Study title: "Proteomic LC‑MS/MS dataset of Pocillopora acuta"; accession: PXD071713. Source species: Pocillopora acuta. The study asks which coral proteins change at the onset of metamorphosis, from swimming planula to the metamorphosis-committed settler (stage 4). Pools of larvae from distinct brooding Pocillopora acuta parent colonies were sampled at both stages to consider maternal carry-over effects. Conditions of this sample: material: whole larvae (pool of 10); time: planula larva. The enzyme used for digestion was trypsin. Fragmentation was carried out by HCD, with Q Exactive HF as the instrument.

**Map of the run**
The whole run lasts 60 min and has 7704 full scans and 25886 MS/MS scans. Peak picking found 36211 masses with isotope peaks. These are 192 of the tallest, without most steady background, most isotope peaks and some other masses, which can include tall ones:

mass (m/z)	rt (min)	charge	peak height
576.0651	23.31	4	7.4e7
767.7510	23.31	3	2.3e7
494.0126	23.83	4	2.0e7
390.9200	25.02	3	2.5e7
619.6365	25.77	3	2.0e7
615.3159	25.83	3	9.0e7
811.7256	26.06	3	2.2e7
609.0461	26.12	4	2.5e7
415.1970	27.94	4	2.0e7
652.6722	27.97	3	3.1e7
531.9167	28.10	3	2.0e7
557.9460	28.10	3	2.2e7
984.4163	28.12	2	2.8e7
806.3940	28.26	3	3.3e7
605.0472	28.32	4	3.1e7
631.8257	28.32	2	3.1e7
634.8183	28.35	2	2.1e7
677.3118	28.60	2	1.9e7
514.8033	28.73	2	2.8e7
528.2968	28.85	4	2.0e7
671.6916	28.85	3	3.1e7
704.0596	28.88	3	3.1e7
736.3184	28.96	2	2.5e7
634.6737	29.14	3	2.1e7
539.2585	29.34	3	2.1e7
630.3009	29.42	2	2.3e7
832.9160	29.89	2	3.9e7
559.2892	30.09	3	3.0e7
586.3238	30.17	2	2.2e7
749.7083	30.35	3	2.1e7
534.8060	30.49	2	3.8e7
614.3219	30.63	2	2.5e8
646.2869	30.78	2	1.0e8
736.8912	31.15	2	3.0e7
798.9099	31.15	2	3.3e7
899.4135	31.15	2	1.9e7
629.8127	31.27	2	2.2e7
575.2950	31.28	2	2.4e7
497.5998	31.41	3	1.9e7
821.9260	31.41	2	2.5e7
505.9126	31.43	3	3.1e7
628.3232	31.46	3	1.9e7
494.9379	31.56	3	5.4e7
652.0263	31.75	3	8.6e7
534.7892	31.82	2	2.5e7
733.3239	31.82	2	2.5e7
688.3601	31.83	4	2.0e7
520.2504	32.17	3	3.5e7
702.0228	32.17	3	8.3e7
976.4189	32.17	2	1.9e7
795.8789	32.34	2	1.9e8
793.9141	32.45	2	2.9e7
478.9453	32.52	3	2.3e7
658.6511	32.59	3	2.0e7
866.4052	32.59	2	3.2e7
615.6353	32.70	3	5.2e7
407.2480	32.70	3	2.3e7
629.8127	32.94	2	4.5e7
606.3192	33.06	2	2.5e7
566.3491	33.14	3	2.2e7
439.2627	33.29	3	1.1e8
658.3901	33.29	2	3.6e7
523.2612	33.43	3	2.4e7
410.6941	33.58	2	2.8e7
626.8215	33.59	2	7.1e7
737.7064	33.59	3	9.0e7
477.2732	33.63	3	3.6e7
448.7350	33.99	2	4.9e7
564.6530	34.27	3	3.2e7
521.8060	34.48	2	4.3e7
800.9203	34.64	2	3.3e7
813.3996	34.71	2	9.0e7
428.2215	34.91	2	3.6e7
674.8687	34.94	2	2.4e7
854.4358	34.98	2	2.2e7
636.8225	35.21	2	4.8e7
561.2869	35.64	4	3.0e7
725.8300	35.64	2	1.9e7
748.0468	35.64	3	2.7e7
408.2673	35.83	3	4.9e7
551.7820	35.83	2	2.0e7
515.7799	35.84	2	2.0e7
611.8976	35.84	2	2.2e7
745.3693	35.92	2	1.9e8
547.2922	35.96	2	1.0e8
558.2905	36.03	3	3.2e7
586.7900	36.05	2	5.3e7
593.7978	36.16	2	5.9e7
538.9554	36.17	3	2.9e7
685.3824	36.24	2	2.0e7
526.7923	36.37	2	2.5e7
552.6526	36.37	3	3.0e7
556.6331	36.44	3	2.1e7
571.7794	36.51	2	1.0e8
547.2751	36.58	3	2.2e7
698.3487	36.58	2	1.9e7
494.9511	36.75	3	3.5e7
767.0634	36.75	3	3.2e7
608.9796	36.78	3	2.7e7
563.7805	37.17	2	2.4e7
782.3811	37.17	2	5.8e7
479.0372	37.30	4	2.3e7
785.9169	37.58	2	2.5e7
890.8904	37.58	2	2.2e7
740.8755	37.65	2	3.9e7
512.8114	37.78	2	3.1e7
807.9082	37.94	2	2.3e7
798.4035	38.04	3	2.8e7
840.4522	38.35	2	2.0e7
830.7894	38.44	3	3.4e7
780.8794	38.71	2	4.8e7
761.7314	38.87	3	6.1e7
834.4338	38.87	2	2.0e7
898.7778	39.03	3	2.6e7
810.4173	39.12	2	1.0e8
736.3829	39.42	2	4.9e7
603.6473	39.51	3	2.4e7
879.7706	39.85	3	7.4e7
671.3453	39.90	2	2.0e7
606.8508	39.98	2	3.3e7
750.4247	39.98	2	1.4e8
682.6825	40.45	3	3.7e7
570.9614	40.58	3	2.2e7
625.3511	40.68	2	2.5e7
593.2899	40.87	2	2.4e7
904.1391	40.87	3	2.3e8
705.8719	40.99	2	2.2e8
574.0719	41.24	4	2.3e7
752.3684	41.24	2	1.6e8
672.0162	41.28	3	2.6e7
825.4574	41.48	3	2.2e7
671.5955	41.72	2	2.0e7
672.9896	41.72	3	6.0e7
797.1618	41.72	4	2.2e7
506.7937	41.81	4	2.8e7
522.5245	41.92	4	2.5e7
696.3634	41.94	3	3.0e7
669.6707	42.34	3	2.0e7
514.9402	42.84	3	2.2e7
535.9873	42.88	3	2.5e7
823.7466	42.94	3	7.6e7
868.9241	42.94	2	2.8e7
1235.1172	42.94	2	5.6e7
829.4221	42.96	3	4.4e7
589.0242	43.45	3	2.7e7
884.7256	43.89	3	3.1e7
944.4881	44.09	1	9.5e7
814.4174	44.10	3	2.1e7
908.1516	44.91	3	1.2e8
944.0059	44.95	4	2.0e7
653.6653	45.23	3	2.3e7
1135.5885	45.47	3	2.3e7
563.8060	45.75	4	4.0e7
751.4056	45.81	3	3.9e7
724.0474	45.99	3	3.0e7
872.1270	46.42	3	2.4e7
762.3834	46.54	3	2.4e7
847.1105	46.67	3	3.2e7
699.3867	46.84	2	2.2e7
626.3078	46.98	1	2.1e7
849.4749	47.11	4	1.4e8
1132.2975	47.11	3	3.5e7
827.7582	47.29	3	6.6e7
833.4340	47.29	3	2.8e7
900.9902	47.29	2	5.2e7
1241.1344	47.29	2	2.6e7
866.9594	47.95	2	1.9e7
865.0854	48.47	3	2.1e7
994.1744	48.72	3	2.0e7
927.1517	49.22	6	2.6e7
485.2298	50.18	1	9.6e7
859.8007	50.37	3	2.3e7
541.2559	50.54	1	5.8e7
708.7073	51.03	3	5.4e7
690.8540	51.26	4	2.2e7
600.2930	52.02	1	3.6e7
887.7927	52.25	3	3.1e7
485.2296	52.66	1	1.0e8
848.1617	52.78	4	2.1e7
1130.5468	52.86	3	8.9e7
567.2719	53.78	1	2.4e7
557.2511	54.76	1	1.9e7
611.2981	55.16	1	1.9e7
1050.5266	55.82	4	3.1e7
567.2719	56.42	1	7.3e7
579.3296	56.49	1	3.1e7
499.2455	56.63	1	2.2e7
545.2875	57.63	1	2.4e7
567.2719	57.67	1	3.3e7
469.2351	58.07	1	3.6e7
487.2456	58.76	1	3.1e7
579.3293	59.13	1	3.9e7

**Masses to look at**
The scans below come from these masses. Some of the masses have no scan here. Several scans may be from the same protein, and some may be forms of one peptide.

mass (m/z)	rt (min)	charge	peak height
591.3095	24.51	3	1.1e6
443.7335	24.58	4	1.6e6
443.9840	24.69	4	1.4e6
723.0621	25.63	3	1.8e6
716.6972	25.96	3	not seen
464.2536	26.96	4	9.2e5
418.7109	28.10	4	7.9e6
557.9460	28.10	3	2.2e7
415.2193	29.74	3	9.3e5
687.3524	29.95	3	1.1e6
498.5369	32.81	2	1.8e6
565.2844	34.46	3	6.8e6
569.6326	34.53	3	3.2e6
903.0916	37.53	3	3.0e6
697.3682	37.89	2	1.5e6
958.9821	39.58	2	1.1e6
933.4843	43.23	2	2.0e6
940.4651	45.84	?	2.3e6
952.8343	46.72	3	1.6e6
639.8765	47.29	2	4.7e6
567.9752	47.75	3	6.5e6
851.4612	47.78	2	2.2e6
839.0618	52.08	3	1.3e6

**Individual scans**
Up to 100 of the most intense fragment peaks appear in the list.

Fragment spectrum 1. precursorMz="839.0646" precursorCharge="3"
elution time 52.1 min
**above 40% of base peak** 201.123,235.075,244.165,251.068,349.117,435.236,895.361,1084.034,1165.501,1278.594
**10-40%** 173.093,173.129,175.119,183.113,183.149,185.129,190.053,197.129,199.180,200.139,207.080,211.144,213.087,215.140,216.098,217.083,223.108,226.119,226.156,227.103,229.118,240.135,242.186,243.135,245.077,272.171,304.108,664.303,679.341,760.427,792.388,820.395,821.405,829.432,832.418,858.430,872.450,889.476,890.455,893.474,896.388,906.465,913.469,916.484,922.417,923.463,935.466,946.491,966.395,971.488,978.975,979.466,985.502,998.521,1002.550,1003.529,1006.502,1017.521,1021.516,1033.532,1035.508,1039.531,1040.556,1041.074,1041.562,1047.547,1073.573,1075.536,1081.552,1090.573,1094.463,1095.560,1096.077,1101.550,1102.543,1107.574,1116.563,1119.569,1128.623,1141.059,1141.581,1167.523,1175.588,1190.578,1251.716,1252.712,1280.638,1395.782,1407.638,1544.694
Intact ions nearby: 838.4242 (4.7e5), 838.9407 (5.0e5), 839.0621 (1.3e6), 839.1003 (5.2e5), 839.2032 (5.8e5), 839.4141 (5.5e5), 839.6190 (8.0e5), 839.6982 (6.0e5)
Best candidate: M[+15.9949]SNPILEGLHEIAQACQGGDYPR (prob. 90%)
Peaks accounted for:
ion	m/z
y20++	1084.034
b2+	235.075
y11+	1165.501
b3+	349.117
y8+	895.361
y12+	1278.594
y3+	435.236
y9+	966.395
y6+	664.303
y10+	1094.463
y13+	1407.638
y14+	1544.694
y18++	978.975
y17++	922.417
y20-NH3++	1075.536
y1+	175.119
y2+	272.171
y15-H2O++	820.395
y21++	1141.059
y19++	1035.508
y22-H2O++	1175.588
b9+	971.488
a2+	207.080

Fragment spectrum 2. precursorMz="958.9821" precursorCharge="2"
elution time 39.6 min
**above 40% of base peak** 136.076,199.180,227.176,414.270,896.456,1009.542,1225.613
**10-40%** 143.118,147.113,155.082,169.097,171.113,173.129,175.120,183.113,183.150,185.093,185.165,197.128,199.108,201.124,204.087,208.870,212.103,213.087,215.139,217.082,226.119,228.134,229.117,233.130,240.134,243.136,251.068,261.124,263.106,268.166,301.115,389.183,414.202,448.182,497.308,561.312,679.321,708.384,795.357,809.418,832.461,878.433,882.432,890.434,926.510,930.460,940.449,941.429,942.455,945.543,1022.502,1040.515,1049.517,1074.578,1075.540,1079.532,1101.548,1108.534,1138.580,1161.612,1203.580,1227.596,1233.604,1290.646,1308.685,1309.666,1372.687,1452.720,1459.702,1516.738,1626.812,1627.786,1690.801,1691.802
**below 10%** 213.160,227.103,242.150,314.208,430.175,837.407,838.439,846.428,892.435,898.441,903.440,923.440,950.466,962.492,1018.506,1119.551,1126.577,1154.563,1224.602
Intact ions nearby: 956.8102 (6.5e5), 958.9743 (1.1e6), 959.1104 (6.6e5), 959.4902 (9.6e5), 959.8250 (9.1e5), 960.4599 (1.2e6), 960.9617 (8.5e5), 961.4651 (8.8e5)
Best candidate: LISSGSFSEISTFM(ox)PGLK (prob. 90%)
Peaks accounted for:
ion	m/z
y4+	414.270
a2+	199.180
y8+	896.456
y11+	1225.613
b2+	227.176
y9+	1009.542
y11-CH4SO+	1161.612
y8-CH4SO+	832.461
y10+	1138.580
y12+	1372.687
y1+	147.113
y16-CH4SO+	1626.812
y7+	809.418
y9-CH4SO+	945.543
y5+	561.312
y6+	708.384
y12-CH4SO+	1308.685
y16+ isotope	1691.802
y10-CH4SO+	1074.578
y16+	1690.801
int(PGL)	268.166
y13+	1459.702
y5-CH4SO+	497.308
y14+	1516.738
y8-H2O+	878.433
b9-H2O+	890.434
b3+	314.208
precursor-NH3++	950.466

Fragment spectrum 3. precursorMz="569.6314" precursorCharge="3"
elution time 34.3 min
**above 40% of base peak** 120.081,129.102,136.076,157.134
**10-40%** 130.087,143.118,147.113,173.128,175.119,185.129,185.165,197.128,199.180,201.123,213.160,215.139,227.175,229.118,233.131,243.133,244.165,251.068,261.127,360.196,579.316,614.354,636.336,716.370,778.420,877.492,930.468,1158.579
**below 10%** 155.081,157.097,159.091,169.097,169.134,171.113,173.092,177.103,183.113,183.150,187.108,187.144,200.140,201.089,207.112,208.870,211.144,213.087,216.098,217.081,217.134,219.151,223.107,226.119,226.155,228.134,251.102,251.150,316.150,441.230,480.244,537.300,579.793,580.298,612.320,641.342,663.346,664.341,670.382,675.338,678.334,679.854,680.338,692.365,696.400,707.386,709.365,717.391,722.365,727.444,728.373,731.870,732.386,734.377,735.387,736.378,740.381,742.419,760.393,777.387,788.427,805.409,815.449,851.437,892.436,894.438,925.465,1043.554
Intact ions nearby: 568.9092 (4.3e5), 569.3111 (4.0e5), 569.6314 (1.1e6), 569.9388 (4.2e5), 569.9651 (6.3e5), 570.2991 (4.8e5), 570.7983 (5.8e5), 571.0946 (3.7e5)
Best candidate: unassigned
Part of the spectrum fits: AIYSLDLDVHYTAPK, charge 3, m/z 569.30; its peaks: y1+ 147.113, b2+ 185.129, y2+ 244.165, y5+ 579.316, y6+ 716.370, y8+ 930.468, y9+ 1043.554, y10+ 1158.579

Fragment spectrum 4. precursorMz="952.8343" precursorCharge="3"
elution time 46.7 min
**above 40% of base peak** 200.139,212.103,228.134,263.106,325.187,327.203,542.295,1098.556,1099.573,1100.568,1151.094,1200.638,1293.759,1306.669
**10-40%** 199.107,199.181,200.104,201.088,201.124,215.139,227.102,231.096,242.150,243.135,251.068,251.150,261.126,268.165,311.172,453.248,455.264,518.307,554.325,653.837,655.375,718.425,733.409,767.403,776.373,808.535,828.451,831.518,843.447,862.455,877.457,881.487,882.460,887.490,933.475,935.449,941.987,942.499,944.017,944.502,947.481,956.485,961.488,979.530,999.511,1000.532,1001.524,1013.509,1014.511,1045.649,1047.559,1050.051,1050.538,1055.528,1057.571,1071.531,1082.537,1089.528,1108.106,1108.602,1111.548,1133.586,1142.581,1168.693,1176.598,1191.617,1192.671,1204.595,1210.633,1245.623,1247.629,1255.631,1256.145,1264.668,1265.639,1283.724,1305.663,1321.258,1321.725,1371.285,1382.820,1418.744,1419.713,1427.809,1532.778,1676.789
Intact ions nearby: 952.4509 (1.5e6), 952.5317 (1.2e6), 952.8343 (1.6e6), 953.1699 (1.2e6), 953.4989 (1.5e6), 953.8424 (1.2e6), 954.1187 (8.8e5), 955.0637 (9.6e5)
Best candidate: NLVQVTTTDSSDNSVTFTILSLASGRK at M+2 (prob. 99%)
Peaks accounted for:
ion	m/z
b2+	228.134
a2+	200.139
b3+	327.203
y22++	1151.094
y12+	1293.759
y21++	1100.568
y23++	1200.638
y8+	831.518
y7+	718.425
y24++	1264.668
y24-NH3++	1256.145
y5+	518.307
y10+	1045.649
b4+	455.264
y19++	999.511
y20++	1050.051
y22-NH3++	1142.581
y23-H2O++	1191.617
y25-NH3++	1305.663
b6+	655.375
y18-NH3++	933.475
y18++	941.987
y24-H2O++	1255.631
b5+	554.325

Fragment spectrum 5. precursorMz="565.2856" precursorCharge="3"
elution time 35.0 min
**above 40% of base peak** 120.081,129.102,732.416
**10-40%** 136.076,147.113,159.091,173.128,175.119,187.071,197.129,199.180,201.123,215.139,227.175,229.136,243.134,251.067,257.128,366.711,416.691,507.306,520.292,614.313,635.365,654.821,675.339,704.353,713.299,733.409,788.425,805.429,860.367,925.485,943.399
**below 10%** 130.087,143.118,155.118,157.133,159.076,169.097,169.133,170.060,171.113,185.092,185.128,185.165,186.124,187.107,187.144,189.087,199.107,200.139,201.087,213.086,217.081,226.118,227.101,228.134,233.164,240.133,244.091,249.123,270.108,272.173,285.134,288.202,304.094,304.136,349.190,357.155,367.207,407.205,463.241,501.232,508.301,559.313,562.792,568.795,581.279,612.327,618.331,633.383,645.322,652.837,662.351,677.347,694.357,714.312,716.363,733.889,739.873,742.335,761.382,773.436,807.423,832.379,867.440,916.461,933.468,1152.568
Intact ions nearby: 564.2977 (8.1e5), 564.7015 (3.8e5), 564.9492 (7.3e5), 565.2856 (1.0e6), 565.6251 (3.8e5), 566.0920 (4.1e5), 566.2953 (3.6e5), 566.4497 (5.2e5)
Best candidate: DGKEALFQGDIIMTR (prob. 80%); alternatively something unlisted (prob. 20%)
Peaks accounted for:
ion	m/z
F immonium	120.081
y1+	175.119
y4+	520.292
y7+	805.429
b6+	614.313
y5+	633.383
y3+	407.205
b7+	761.382
y8+	933.468
b5+	501.232
y8-NH3+	916.461

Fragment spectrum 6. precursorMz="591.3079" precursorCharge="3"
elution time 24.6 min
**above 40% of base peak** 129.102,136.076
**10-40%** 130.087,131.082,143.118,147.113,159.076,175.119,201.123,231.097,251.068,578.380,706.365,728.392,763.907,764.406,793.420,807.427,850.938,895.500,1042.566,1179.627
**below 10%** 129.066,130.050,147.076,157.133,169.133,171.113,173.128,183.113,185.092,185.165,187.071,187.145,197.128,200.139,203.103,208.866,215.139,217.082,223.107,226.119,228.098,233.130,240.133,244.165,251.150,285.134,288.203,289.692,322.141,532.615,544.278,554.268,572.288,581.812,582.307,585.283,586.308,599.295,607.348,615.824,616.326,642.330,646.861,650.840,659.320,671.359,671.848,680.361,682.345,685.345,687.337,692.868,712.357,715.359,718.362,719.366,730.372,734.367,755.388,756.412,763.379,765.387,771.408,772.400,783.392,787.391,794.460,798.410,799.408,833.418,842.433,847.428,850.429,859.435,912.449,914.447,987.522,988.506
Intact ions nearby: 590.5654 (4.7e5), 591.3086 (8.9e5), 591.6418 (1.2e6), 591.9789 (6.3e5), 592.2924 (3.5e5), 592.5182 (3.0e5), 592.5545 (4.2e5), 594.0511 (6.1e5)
Best candidate: ASSAYIHFTTDFRKK (prob. 99%)
Peaks accounted for:
ion	m/z
y1-H2O+	129.102
Y immonium	136.076
y13++	807.427
a2+	131.082
y8+	1042.566
y4+	578.380
b2+	159.076
y7+	895.500
y1+	147.113
y9+	1179.627
y11++	728.392
y1-NH3+	130.087
y14++	850.938
y12++ isotope	764.406
y12++	763.907
b3-H2O+	228.098
y10++	646.861
y6+	794.460
int(SAY)	322.141
y4++	289.692
y14-NH3++	842.433
y9-NH3++	581.812
y12-NH3++	755.388
y13-H2O++	798.410

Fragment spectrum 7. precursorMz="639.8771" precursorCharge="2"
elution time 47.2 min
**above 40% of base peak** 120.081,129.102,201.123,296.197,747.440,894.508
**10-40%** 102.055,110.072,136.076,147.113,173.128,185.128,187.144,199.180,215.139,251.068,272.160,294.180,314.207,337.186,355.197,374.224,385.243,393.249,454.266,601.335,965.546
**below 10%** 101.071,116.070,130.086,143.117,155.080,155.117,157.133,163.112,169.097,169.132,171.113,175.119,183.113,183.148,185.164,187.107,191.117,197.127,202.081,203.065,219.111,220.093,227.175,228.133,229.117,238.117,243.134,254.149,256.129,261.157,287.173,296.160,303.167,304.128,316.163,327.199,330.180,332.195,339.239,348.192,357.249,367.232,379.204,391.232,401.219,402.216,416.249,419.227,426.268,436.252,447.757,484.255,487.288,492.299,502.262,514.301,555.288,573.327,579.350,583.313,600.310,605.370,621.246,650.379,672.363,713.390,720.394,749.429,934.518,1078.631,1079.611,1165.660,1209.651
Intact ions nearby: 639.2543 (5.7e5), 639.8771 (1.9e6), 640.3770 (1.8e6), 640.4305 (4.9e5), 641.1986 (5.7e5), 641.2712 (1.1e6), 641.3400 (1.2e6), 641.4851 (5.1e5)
Best candidate: LSLAFPASVVFK (prob. 99%)
Peaks accounted for:
ion	m/z
y7+	747.440
F immonium	120.081
y1-H2O+	129.102
b3-H2O+	296.197
y8+	894.508
b2+	201.123
y9+	965.546
a2+	173.128
int(SLA)	272.160
int(PASV)	355.197
int(PASVV)	454.266
b3+	314.207
y7++	374.224
y3+	393.249
b4+	385.243
int(LA)	185.128
int(PASVVF)	601.335
y2+	294.180
y1+	147.113
y10+	1078.631
y5+	579.350
y8++	447.757
int(LA-CO)	157.133
b2-H2O+	183.113
int(PAS)	256.129
int(SLAF)	419.227
int(SLA-H2O)	254.149
y11+	1165.660
y1-NH3+	130.086
b4-H2O+	367.232
int(LAF)	332.195
int(AF-CO)	191.117
a4+	357.249
int(PA)	169.097
int(PAS-H2O)	238.117
int(AF)	219.111
int(SV)	187.107
b5-H2O+	514.301
int(AFP)	316.163

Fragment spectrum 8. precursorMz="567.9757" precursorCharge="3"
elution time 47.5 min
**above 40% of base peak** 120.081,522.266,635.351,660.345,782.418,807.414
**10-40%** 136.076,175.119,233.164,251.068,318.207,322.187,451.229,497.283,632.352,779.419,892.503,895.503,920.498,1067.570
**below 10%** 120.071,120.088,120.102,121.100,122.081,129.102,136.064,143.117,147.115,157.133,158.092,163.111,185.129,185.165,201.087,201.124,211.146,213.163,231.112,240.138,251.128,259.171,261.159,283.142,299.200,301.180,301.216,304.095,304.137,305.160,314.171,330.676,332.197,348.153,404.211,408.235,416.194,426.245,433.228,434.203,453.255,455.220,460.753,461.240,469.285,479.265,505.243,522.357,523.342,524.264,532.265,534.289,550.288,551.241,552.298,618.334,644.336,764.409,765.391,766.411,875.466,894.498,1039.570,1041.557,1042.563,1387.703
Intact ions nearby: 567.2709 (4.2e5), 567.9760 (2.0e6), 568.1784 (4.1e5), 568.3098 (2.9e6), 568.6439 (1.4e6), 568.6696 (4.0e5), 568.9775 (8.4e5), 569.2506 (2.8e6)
Best candidate: RAPTAYFIFLAEFR (prob. 99%)
Peaks accounted for:
ion	m/z
F immonium	120.081
y6+	782.418
b7+	807.414
b6+	660.345
y4+	522.266
y5+	635.351
Y immonium	136.076
y2+	322.187
b5+	497.283
b8+	920.498
a7+	779.419
y7+	895.503
int(FI-CO)	233.164
a8+	892.503
a6+	632.352
b9+	1067.570
y3+	451.229
y1+	175.119
int(FI)	261.159
y2-NH3+	305.160
a9+	1039.570
y8+	1042.563
y1-NH3+	158.092
b7++	404.211
a5+	469.285
b6++	330.676
int(LA)	185.129
y4-NH3+	505.243
int(AE)	201.087
int(FLAE)	461.240
y3-NH3+	434.203
b5-H2O++	240.138
int(LA-CO)	157.133
int(LAE)	314.171
y6-NH3+	765.391
b4-H2O+	408.235
b13++	764.409
b4+	426.245
int(AEF)	348.153
b8++	460.753
b9++	534.289
int(FLA)	332.197

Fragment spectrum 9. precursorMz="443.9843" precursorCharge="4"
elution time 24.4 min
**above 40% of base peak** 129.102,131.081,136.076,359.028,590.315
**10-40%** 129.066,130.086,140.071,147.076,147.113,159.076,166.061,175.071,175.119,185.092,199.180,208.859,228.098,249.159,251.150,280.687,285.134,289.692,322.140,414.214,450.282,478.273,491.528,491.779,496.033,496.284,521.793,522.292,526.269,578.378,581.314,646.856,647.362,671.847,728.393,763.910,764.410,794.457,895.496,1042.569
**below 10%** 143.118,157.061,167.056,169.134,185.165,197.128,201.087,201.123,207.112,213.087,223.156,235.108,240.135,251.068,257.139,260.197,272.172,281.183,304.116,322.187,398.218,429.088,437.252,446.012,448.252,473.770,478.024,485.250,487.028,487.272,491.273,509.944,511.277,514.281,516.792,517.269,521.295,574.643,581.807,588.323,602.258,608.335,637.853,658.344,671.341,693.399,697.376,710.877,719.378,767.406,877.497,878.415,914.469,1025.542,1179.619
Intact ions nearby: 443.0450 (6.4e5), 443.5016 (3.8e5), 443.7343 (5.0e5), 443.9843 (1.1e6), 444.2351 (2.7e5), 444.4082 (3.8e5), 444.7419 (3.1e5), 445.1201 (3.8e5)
Best candidate: ASSAYIHFTTDFRKK at M+1 (prob. 99%)
Peaks accounted for:
ion	m/z
y1-H2O+	129.102
Y immonium	136.076
y9++	590.315
a2+	131.081
y8+	1042.569
b2+	159.076
y7+	895.496
y4++	289.692
y4+	578.378
y11++	728.393
y1+	147.113
y12++ isotope	764.410
y12++	763.910
int(IH)	251.150
int(HF)	285.134
int(YIH)	414.214
int(SS-CO)	147.076
y1-NH3+	130.086
y10++ isotope	647.362
y10++	646.856
y9-H2O++	581.314
y6+	794.457
y8++ isotope	522.292
int(SAY)	322.140
y8++	521.793
b3-H2O+	228.098
int(SS)	175.071
int(AY)	235.108
y5+	693.399
int(AY-CO)	207.112
y9+	1179.619
int(HF-CO)	257.139
int(SS-H2O)	157.061
int(AYIH)	485.250
y9-NH3++	581.807
int(IHF)	398.218
y11-H2O++	719.378
y4-NH3++	281.183
y7++	448.252
y8-NH3+	1025.542
int(IH-CO)	223.156
y10-H2O++	637.853
y7-H2O+	877.497

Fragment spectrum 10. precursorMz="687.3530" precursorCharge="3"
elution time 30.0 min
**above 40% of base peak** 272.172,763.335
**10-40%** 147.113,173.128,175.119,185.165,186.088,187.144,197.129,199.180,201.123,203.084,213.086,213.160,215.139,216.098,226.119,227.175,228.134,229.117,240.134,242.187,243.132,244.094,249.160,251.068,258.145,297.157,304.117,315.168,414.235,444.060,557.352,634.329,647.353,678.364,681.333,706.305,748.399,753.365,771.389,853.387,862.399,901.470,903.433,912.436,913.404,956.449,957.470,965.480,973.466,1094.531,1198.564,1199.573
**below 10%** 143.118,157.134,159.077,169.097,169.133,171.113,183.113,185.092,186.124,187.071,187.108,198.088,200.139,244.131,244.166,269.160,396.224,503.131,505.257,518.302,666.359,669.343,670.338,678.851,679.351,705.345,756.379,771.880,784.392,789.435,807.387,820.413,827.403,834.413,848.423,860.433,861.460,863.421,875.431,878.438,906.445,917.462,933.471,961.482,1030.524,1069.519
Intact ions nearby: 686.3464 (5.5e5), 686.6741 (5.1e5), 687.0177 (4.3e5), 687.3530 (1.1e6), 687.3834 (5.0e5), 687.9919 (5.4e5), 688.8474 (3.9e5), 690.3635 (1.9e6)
Best candidate: SGLFLHEGDIELTESQRK at M+1 (prob. 90%)
Peaks accounted for:
ion	m/z
y6+	748.399
y1+	147.113
y15++	901.470
b9+	956.449
b3-H2O+	240.134
b14++	771.389
y5+	647.353
y5-H2O++	315.168
precursor-NH3+++	681.333
b3+	258.145
b11+ isotope	1199.573
b11+	1198.564
b10+	1069.519
b7+	784.392
b5+	518.302

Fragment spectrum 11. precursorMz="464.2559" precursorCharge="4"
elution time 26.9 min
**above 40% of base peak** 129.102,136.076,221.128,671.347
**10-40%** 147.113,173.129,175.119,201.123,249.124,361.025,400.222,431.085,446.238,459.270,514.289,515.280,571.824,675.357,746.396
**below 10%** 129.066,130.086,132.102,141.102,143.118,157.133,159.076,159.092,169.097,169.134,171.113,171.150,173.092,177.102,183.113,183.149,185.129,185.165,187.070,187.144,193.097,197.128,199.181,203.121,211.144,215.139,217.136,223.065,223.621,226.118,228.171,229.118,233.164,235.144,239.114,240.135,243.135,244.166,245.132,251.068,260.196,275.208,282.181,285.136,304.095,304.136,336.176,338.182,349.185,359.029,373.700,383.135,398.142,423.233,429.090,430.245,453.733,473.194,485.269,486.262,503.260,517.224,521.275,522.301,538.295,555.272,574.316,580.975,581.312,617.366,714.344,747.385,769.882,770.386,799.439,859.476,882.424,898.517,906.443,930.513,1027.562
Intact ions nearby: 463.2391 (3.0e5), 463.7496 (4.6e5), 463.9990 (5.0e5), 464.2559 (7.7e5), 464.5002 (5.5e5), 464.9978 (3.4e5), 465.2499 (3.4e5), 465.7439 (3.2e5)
Best candidate: IDDNQKIPALAGEKWR (prob. 90%)
Peaks accounted for:
ion	m/z
y9++	514.289
y1+	175.119
y5+	675.357
y6+	746.396
a2+	201.123
y7+	859.476
b11-H2O++	581.312
y5++	338.182
y9+	1027.562
W immonium	159.092
b6+	714.344
y15+++	580.975
b2+	229.118
y8+	930.513
y6++	373.700
y7++	430.245
b8-H2O++	453.733

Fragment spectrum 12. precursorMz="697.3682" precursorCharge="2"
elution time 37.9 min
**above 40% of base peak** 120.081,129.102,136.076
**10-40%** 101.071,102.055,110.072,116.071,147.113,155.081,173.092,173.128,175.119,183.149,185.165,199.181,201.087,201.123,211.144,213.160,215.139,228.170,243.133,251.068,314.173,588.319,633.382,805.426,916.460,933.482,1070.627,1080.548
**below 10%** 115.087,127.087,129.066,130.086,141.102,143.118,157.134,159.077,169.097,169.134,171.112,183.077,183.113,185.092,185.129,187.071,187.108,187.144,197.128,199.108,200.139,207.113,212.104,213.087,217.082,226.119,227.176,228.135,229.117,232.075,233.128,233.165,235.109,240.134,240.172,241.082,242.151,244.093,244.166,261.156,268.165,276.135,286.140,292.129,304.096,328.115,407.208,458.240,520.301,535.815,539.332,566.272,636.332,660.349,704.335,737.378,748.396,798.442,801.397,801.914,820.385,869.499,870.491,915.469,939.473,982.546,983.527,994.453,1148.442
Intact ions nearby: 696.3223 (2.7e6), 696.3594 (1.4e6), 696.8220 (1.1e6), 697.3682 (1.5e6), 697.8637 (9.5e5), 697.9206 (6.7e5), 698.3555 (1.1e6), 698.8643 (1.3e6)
Best candidate: EALFQGDIIMTR (prob. 90%)
Peaks accounted for:
ion	m/z
F immonium	120.081
y7+	805.426
b2+	201.087
y8+	933.482
a1+	102.055
y1+	175.119
Q immonium	101.071
y9+	1080.548
a2+	173.092
b3+	314.173
y10-H2O++	588.319
y8-NH3+	916.460
y5+	633.382
y4+	520.301
y3+	407.208
int(GDI)	286.140
b2-H2O+	183.077
y8-H2O++	458.240
y6+	748.396
y8-H2O+	915.469

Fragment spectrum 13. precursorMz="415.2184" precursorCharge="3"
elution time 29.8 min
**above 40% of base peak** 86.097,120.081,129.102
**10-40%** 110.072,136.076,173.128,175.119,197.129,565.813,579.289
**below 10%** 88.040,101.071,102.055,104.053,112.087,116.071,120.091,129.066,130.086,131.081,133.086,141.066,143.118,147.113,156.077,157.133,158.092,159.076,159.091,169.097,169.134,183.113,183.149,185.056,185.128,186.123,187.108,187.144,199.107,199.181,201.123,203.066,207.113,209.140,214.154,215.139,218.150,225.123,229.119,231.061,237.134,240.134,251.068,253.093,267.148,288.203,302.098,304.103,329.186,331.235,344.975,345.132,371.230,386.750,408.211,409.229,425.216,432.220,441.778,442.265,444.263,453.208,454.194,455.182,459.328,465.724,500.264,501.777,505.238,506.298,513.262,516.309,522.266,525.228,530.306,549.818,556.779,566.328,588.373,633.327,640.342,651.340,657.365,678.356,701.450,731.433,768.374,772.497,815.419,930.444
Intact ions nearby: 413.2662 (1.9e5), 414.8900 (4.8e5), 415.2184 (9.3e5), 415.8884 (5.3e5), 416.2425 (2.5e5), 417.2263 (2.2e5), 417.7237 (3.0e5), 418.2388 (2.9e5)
Best candidate: ISLDHVFQER (prob. 99%)
Peaks accounted for:
ion	m/z
L/I immonium	86.097
F immonium	120.081
H immonium	110.072
y4+	579.289
y1+	175.119
a2+	173.128
y5+	678.356
y6++	408.211
b2+	201.123
E immonium	102.055
y7++	465.724
D immonium	88.040
y6+	815.419
y7+	930.444
int(DH)	253.093
int(SLDH)	453.208
Q immonium	101.071
y3+	432.220
y8-H2O++	513.262
int(HV)	237.134
y9-H2O++	556.779
y8++	522.266
R-NH3 immonium	112.087
int(LD)	229.119
b2-H2O+	183.113
y1-NH3+	158.092
int(HV-CO)	209.140
Probable co-eluting peptide: QLDDALEKLAK, charge 3, m/z 415.23; its peaks: y1+ 147.113, y2+ 218.150, y3+ 331.235, y4+ 459.328, y5+ 588.373, y6+ 701.450, y7+ 772.497

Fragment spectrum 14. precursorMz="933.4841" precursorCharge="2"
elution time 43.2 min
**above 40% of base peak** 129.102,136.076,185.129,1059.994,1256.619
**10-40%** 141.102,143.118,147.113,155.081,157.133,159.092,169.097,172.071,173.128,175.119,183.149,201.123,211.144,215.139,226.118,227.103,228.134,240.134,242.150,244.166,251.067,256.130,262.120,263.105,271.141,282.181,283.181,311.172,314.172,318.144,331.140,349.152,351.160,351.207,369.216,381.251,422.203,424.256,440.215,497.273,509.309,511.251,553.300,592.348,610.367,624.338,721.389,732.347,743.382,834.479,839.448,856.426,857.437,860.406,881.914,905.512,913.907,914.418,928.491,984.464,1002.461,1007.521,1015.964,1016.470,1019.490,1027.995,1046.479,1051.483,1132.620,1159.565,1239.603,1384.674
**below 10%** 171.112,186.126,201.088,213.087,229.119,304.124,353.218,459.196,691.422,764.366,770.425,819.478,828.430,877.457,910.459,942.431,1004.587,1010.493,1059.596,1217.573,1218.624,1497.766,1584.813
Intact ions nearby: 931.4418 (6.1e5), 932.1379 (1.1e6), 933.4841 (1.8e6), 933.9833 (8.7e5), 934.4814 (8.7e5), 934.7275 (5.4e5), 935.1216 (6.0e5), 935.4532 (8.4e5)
Best candidate: IPASLQPLWQQWNER (prob. 99%)
Peaks accounted for:
ion	m/z
y9+	1256.619
b3+	282.181
b2+	211.144
a2+	183.149
int(PASLQ)	497.273
b6-H2O+	592.348
y1+	175.119
b4+	369.216
y10+	1384.674
y7+	1046.479
y6+	860.406
int(PAS)	256.130
b4-H2O+	351.207
b6+	610.367
y8+	1159.565
y5+	732.347
W immonium	159.092
y9-NH3+	1239.603
y12+	1584.813
y13++	828.430
y11+	1497.766

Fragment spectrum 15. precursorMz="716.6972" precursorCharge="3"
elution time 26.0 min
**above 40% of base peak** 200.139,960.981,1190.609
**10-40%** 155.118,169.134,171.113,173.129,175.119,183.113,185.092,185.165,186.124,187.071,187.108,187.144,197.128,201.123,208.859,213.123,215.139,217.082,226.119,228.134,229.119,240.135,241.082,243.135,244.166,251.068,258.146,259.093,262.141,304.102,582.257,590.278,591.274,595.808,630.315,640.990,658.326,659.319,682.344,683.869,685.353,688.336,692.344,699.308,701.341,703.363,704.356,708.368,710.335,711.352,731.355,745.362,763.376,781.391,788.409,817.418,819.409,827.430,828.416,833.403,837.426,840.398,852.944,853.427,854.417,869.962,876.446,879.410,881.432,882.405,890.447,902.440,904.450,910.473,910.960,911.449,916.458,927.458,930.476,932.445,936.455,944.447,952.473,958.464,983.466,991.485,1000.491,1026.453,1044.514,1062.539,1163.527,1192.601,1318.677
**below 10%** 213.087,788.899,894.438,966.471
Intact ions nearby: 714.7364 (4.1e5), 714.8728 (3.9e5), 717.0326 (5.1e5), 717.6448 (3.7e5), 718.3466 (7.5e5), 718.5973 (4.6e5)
Best candidate: NLTDEEKKPYNILAQEDK (prob. 99%)
Peaks accounted for:
ion	m/z
a2+	200.139
y16++	960.981
y10+	1190.609
y6+	703.363
b2+	228.134
y5+	590.278
y16-NH3++	952.473
y8+	930.476
y16+++	640.990
y6-H2O+	685.353
y10++	595.808
y14++	852.944
y2+	262.141

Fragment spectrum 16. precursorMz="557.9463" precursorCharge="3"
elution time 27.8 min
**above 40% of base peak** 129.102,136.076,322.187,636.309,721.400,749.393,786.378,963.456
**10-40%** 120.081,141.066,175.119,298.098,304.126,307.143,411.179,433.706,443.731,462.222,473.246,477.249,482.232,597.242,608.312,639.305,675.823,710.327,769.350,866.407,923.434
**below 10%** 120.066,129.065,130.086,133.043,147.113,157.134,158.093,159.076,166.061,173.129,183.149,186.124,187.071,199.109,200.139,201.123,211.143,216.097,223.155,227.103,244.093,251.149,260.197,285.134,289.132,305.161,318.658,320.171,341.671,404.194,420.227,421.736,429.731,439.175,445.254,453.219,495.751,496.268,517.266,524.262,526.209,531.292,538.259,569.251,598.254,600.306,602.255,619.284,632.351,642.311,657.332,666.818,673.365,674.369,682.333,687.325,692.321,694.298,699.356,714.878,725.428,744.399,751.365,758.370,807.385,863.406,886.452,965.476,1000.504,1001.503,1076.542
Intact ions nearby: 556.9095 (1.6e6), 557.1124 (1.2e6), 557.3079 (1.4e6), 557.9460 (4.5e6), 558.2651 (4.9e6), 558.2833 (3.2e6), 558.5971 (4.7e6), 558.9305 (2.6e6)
Best candidate: RASSAYIHFTTDFR (prob. 99%)
Peaks accounted for:
ion	m/z
y2+	322.187
b7+	749.393
b6+	636.309
y6+	786.378
a7+	721.400
Y immonium	136.076
y5+	639.305
b8++	443.731
y7+	923.434
F immonium	120.081
b5+	473.246
y12+++	482.232
y1+	175.119
a6+	608.312
int(AS-H2O)	141.066
y7++	462.222
b12++	675.823
y6-NH3+	769.350
int(IH)	251.149
int(HF)	285.134
b8+	886.452
int(AS)	159.076
b9++	517.266
b12-H2O++	666.818
y2-NH3+	305.161
y4+	538.259
b3++	158.093
int(IH-CO)	223.155
a5+	445.254
y7-H2O++	453.219
b6-NH3+	619.284
y13++	758.370
b6++	318.658

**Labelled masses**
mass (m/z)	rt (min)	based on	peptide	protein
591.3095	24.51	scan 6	ASSAYIHFTTDFRKK	HMG box domain-containing protein (A0A3M6TG64)
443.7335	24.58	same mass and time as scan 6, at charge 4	ASSAYIHFTTDFRKK	HMG box domain-containing protein (A0A3M6TG64)
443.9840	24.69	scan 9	ASSAYIHFTTDFRKK at M+1	HMG box domain-containing protein (A0A3M6TG64)
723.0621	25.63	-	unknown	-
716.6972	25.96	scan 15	NLTDEEKKPYNILAQEDK	HMG box domain-containing protein (A0A3M6TG64)
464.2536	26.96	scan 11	IDDNQKIPALAGEKWR	HMG box domain-containing protein (A0A3M6TG64)
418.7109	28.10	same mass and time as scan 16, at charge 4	RASSAYIHFTTDFR	HMG box domain-containing protein (A0A3M6TG64)
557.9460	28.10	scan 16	RASSAYIHFTTDFR	HMG box domain-containing protein (A0A3M6TG64)
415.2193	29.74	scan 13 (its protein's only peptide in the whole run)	ISLDHVFQER	Band 7 domain-containing protein (A0A3M6U8F9) (rests on one peptide)
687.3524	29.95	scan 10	SGLFLHEGDIELTESQRK at M+1	Metalloendopeptidase (A0AAU9WTI9)
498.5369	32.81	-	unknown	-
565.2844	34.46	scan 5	DGKEALFQGDIIMTR (uncertain)	Metalloendopeptidase (A0AAU9WTI9), if the peptide is right
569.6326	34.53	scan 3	unknown	-
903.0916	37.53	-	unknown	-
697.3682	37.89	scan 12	EALFQGDIIMTR	Metalloendopeptidase (A0AAU9WTI9)
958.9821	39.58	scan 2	LISSGSFSEISTFM(ox)PGLK	Protein transport protein Sec31A (A0AAU9W859)
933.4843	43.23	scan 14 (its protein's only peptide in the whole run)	IPASLQPLWQQWNER	SUEL-type lectin domain-containing protein (A0A3M6TC88) (rests on one peptide)
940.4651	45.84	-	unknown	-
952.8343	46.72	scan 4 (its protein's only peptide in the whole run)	NLVQVTTTDSSDNSVTFTILSLASGRK at M+2	Nucleoplasmin core domain-containing protein (A0A3M6UVH4) (rests on one peptide)
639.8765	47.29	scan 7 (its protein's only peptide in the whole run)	LSLAFPASVVFK	Nucleoplasmin core domain-containing protein (A0A3M6UVH4) (rests on one peptide)
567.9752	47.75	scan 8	RAPTAYFIFLAEFR	HMG box domain-containing protein (A0A3M6TG64)
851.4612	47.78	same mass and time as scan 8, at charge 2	RAPTAYFIFLAEFR	HMG box domain-containing protein (A0A3M6TG64)
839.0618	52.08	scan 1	M[+15.9949]SNPILEGLHEIAQACQGGDYPR	Protein transport protein Sec31A (A0AAU9W859)

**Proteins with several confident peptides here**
- Scans 1 and 2: 2 peptides of Protein transport protein Sec31A (PMEA_00034906, A0AAU9W859, Pocillopora meandrina). These scans cover residues 1232-1254 and 1262-1279 of its 1290 residues.
- Scans 4 and 7: 2 peptides of Nucleoplasmin core domain-containing protein (pdam_00005019, A0A3M6UVH4, Pocillopora damicornis). These scans cover residues 56-82 and 87-98 of its 292 residues.
- Scans 6, 8, 9, 11, 15 and 16: 5 peptides of HMG box domain-containing protein (pdam_00008714, A0A3M6TG64, Pocillopora damicornis). These scans cover residues 43-58, 86-103, 123-136 and 144-159 of its 287 residues.
- Scans 10 and 12: 2 peptides of Metalloendopeptidase (PMEA_00012068, A0AAU9WTI9, Pocillopora meandrina). These scans cover residues 434-451 and 837-848 of its 1171 residues. Scan 5 may belong here too.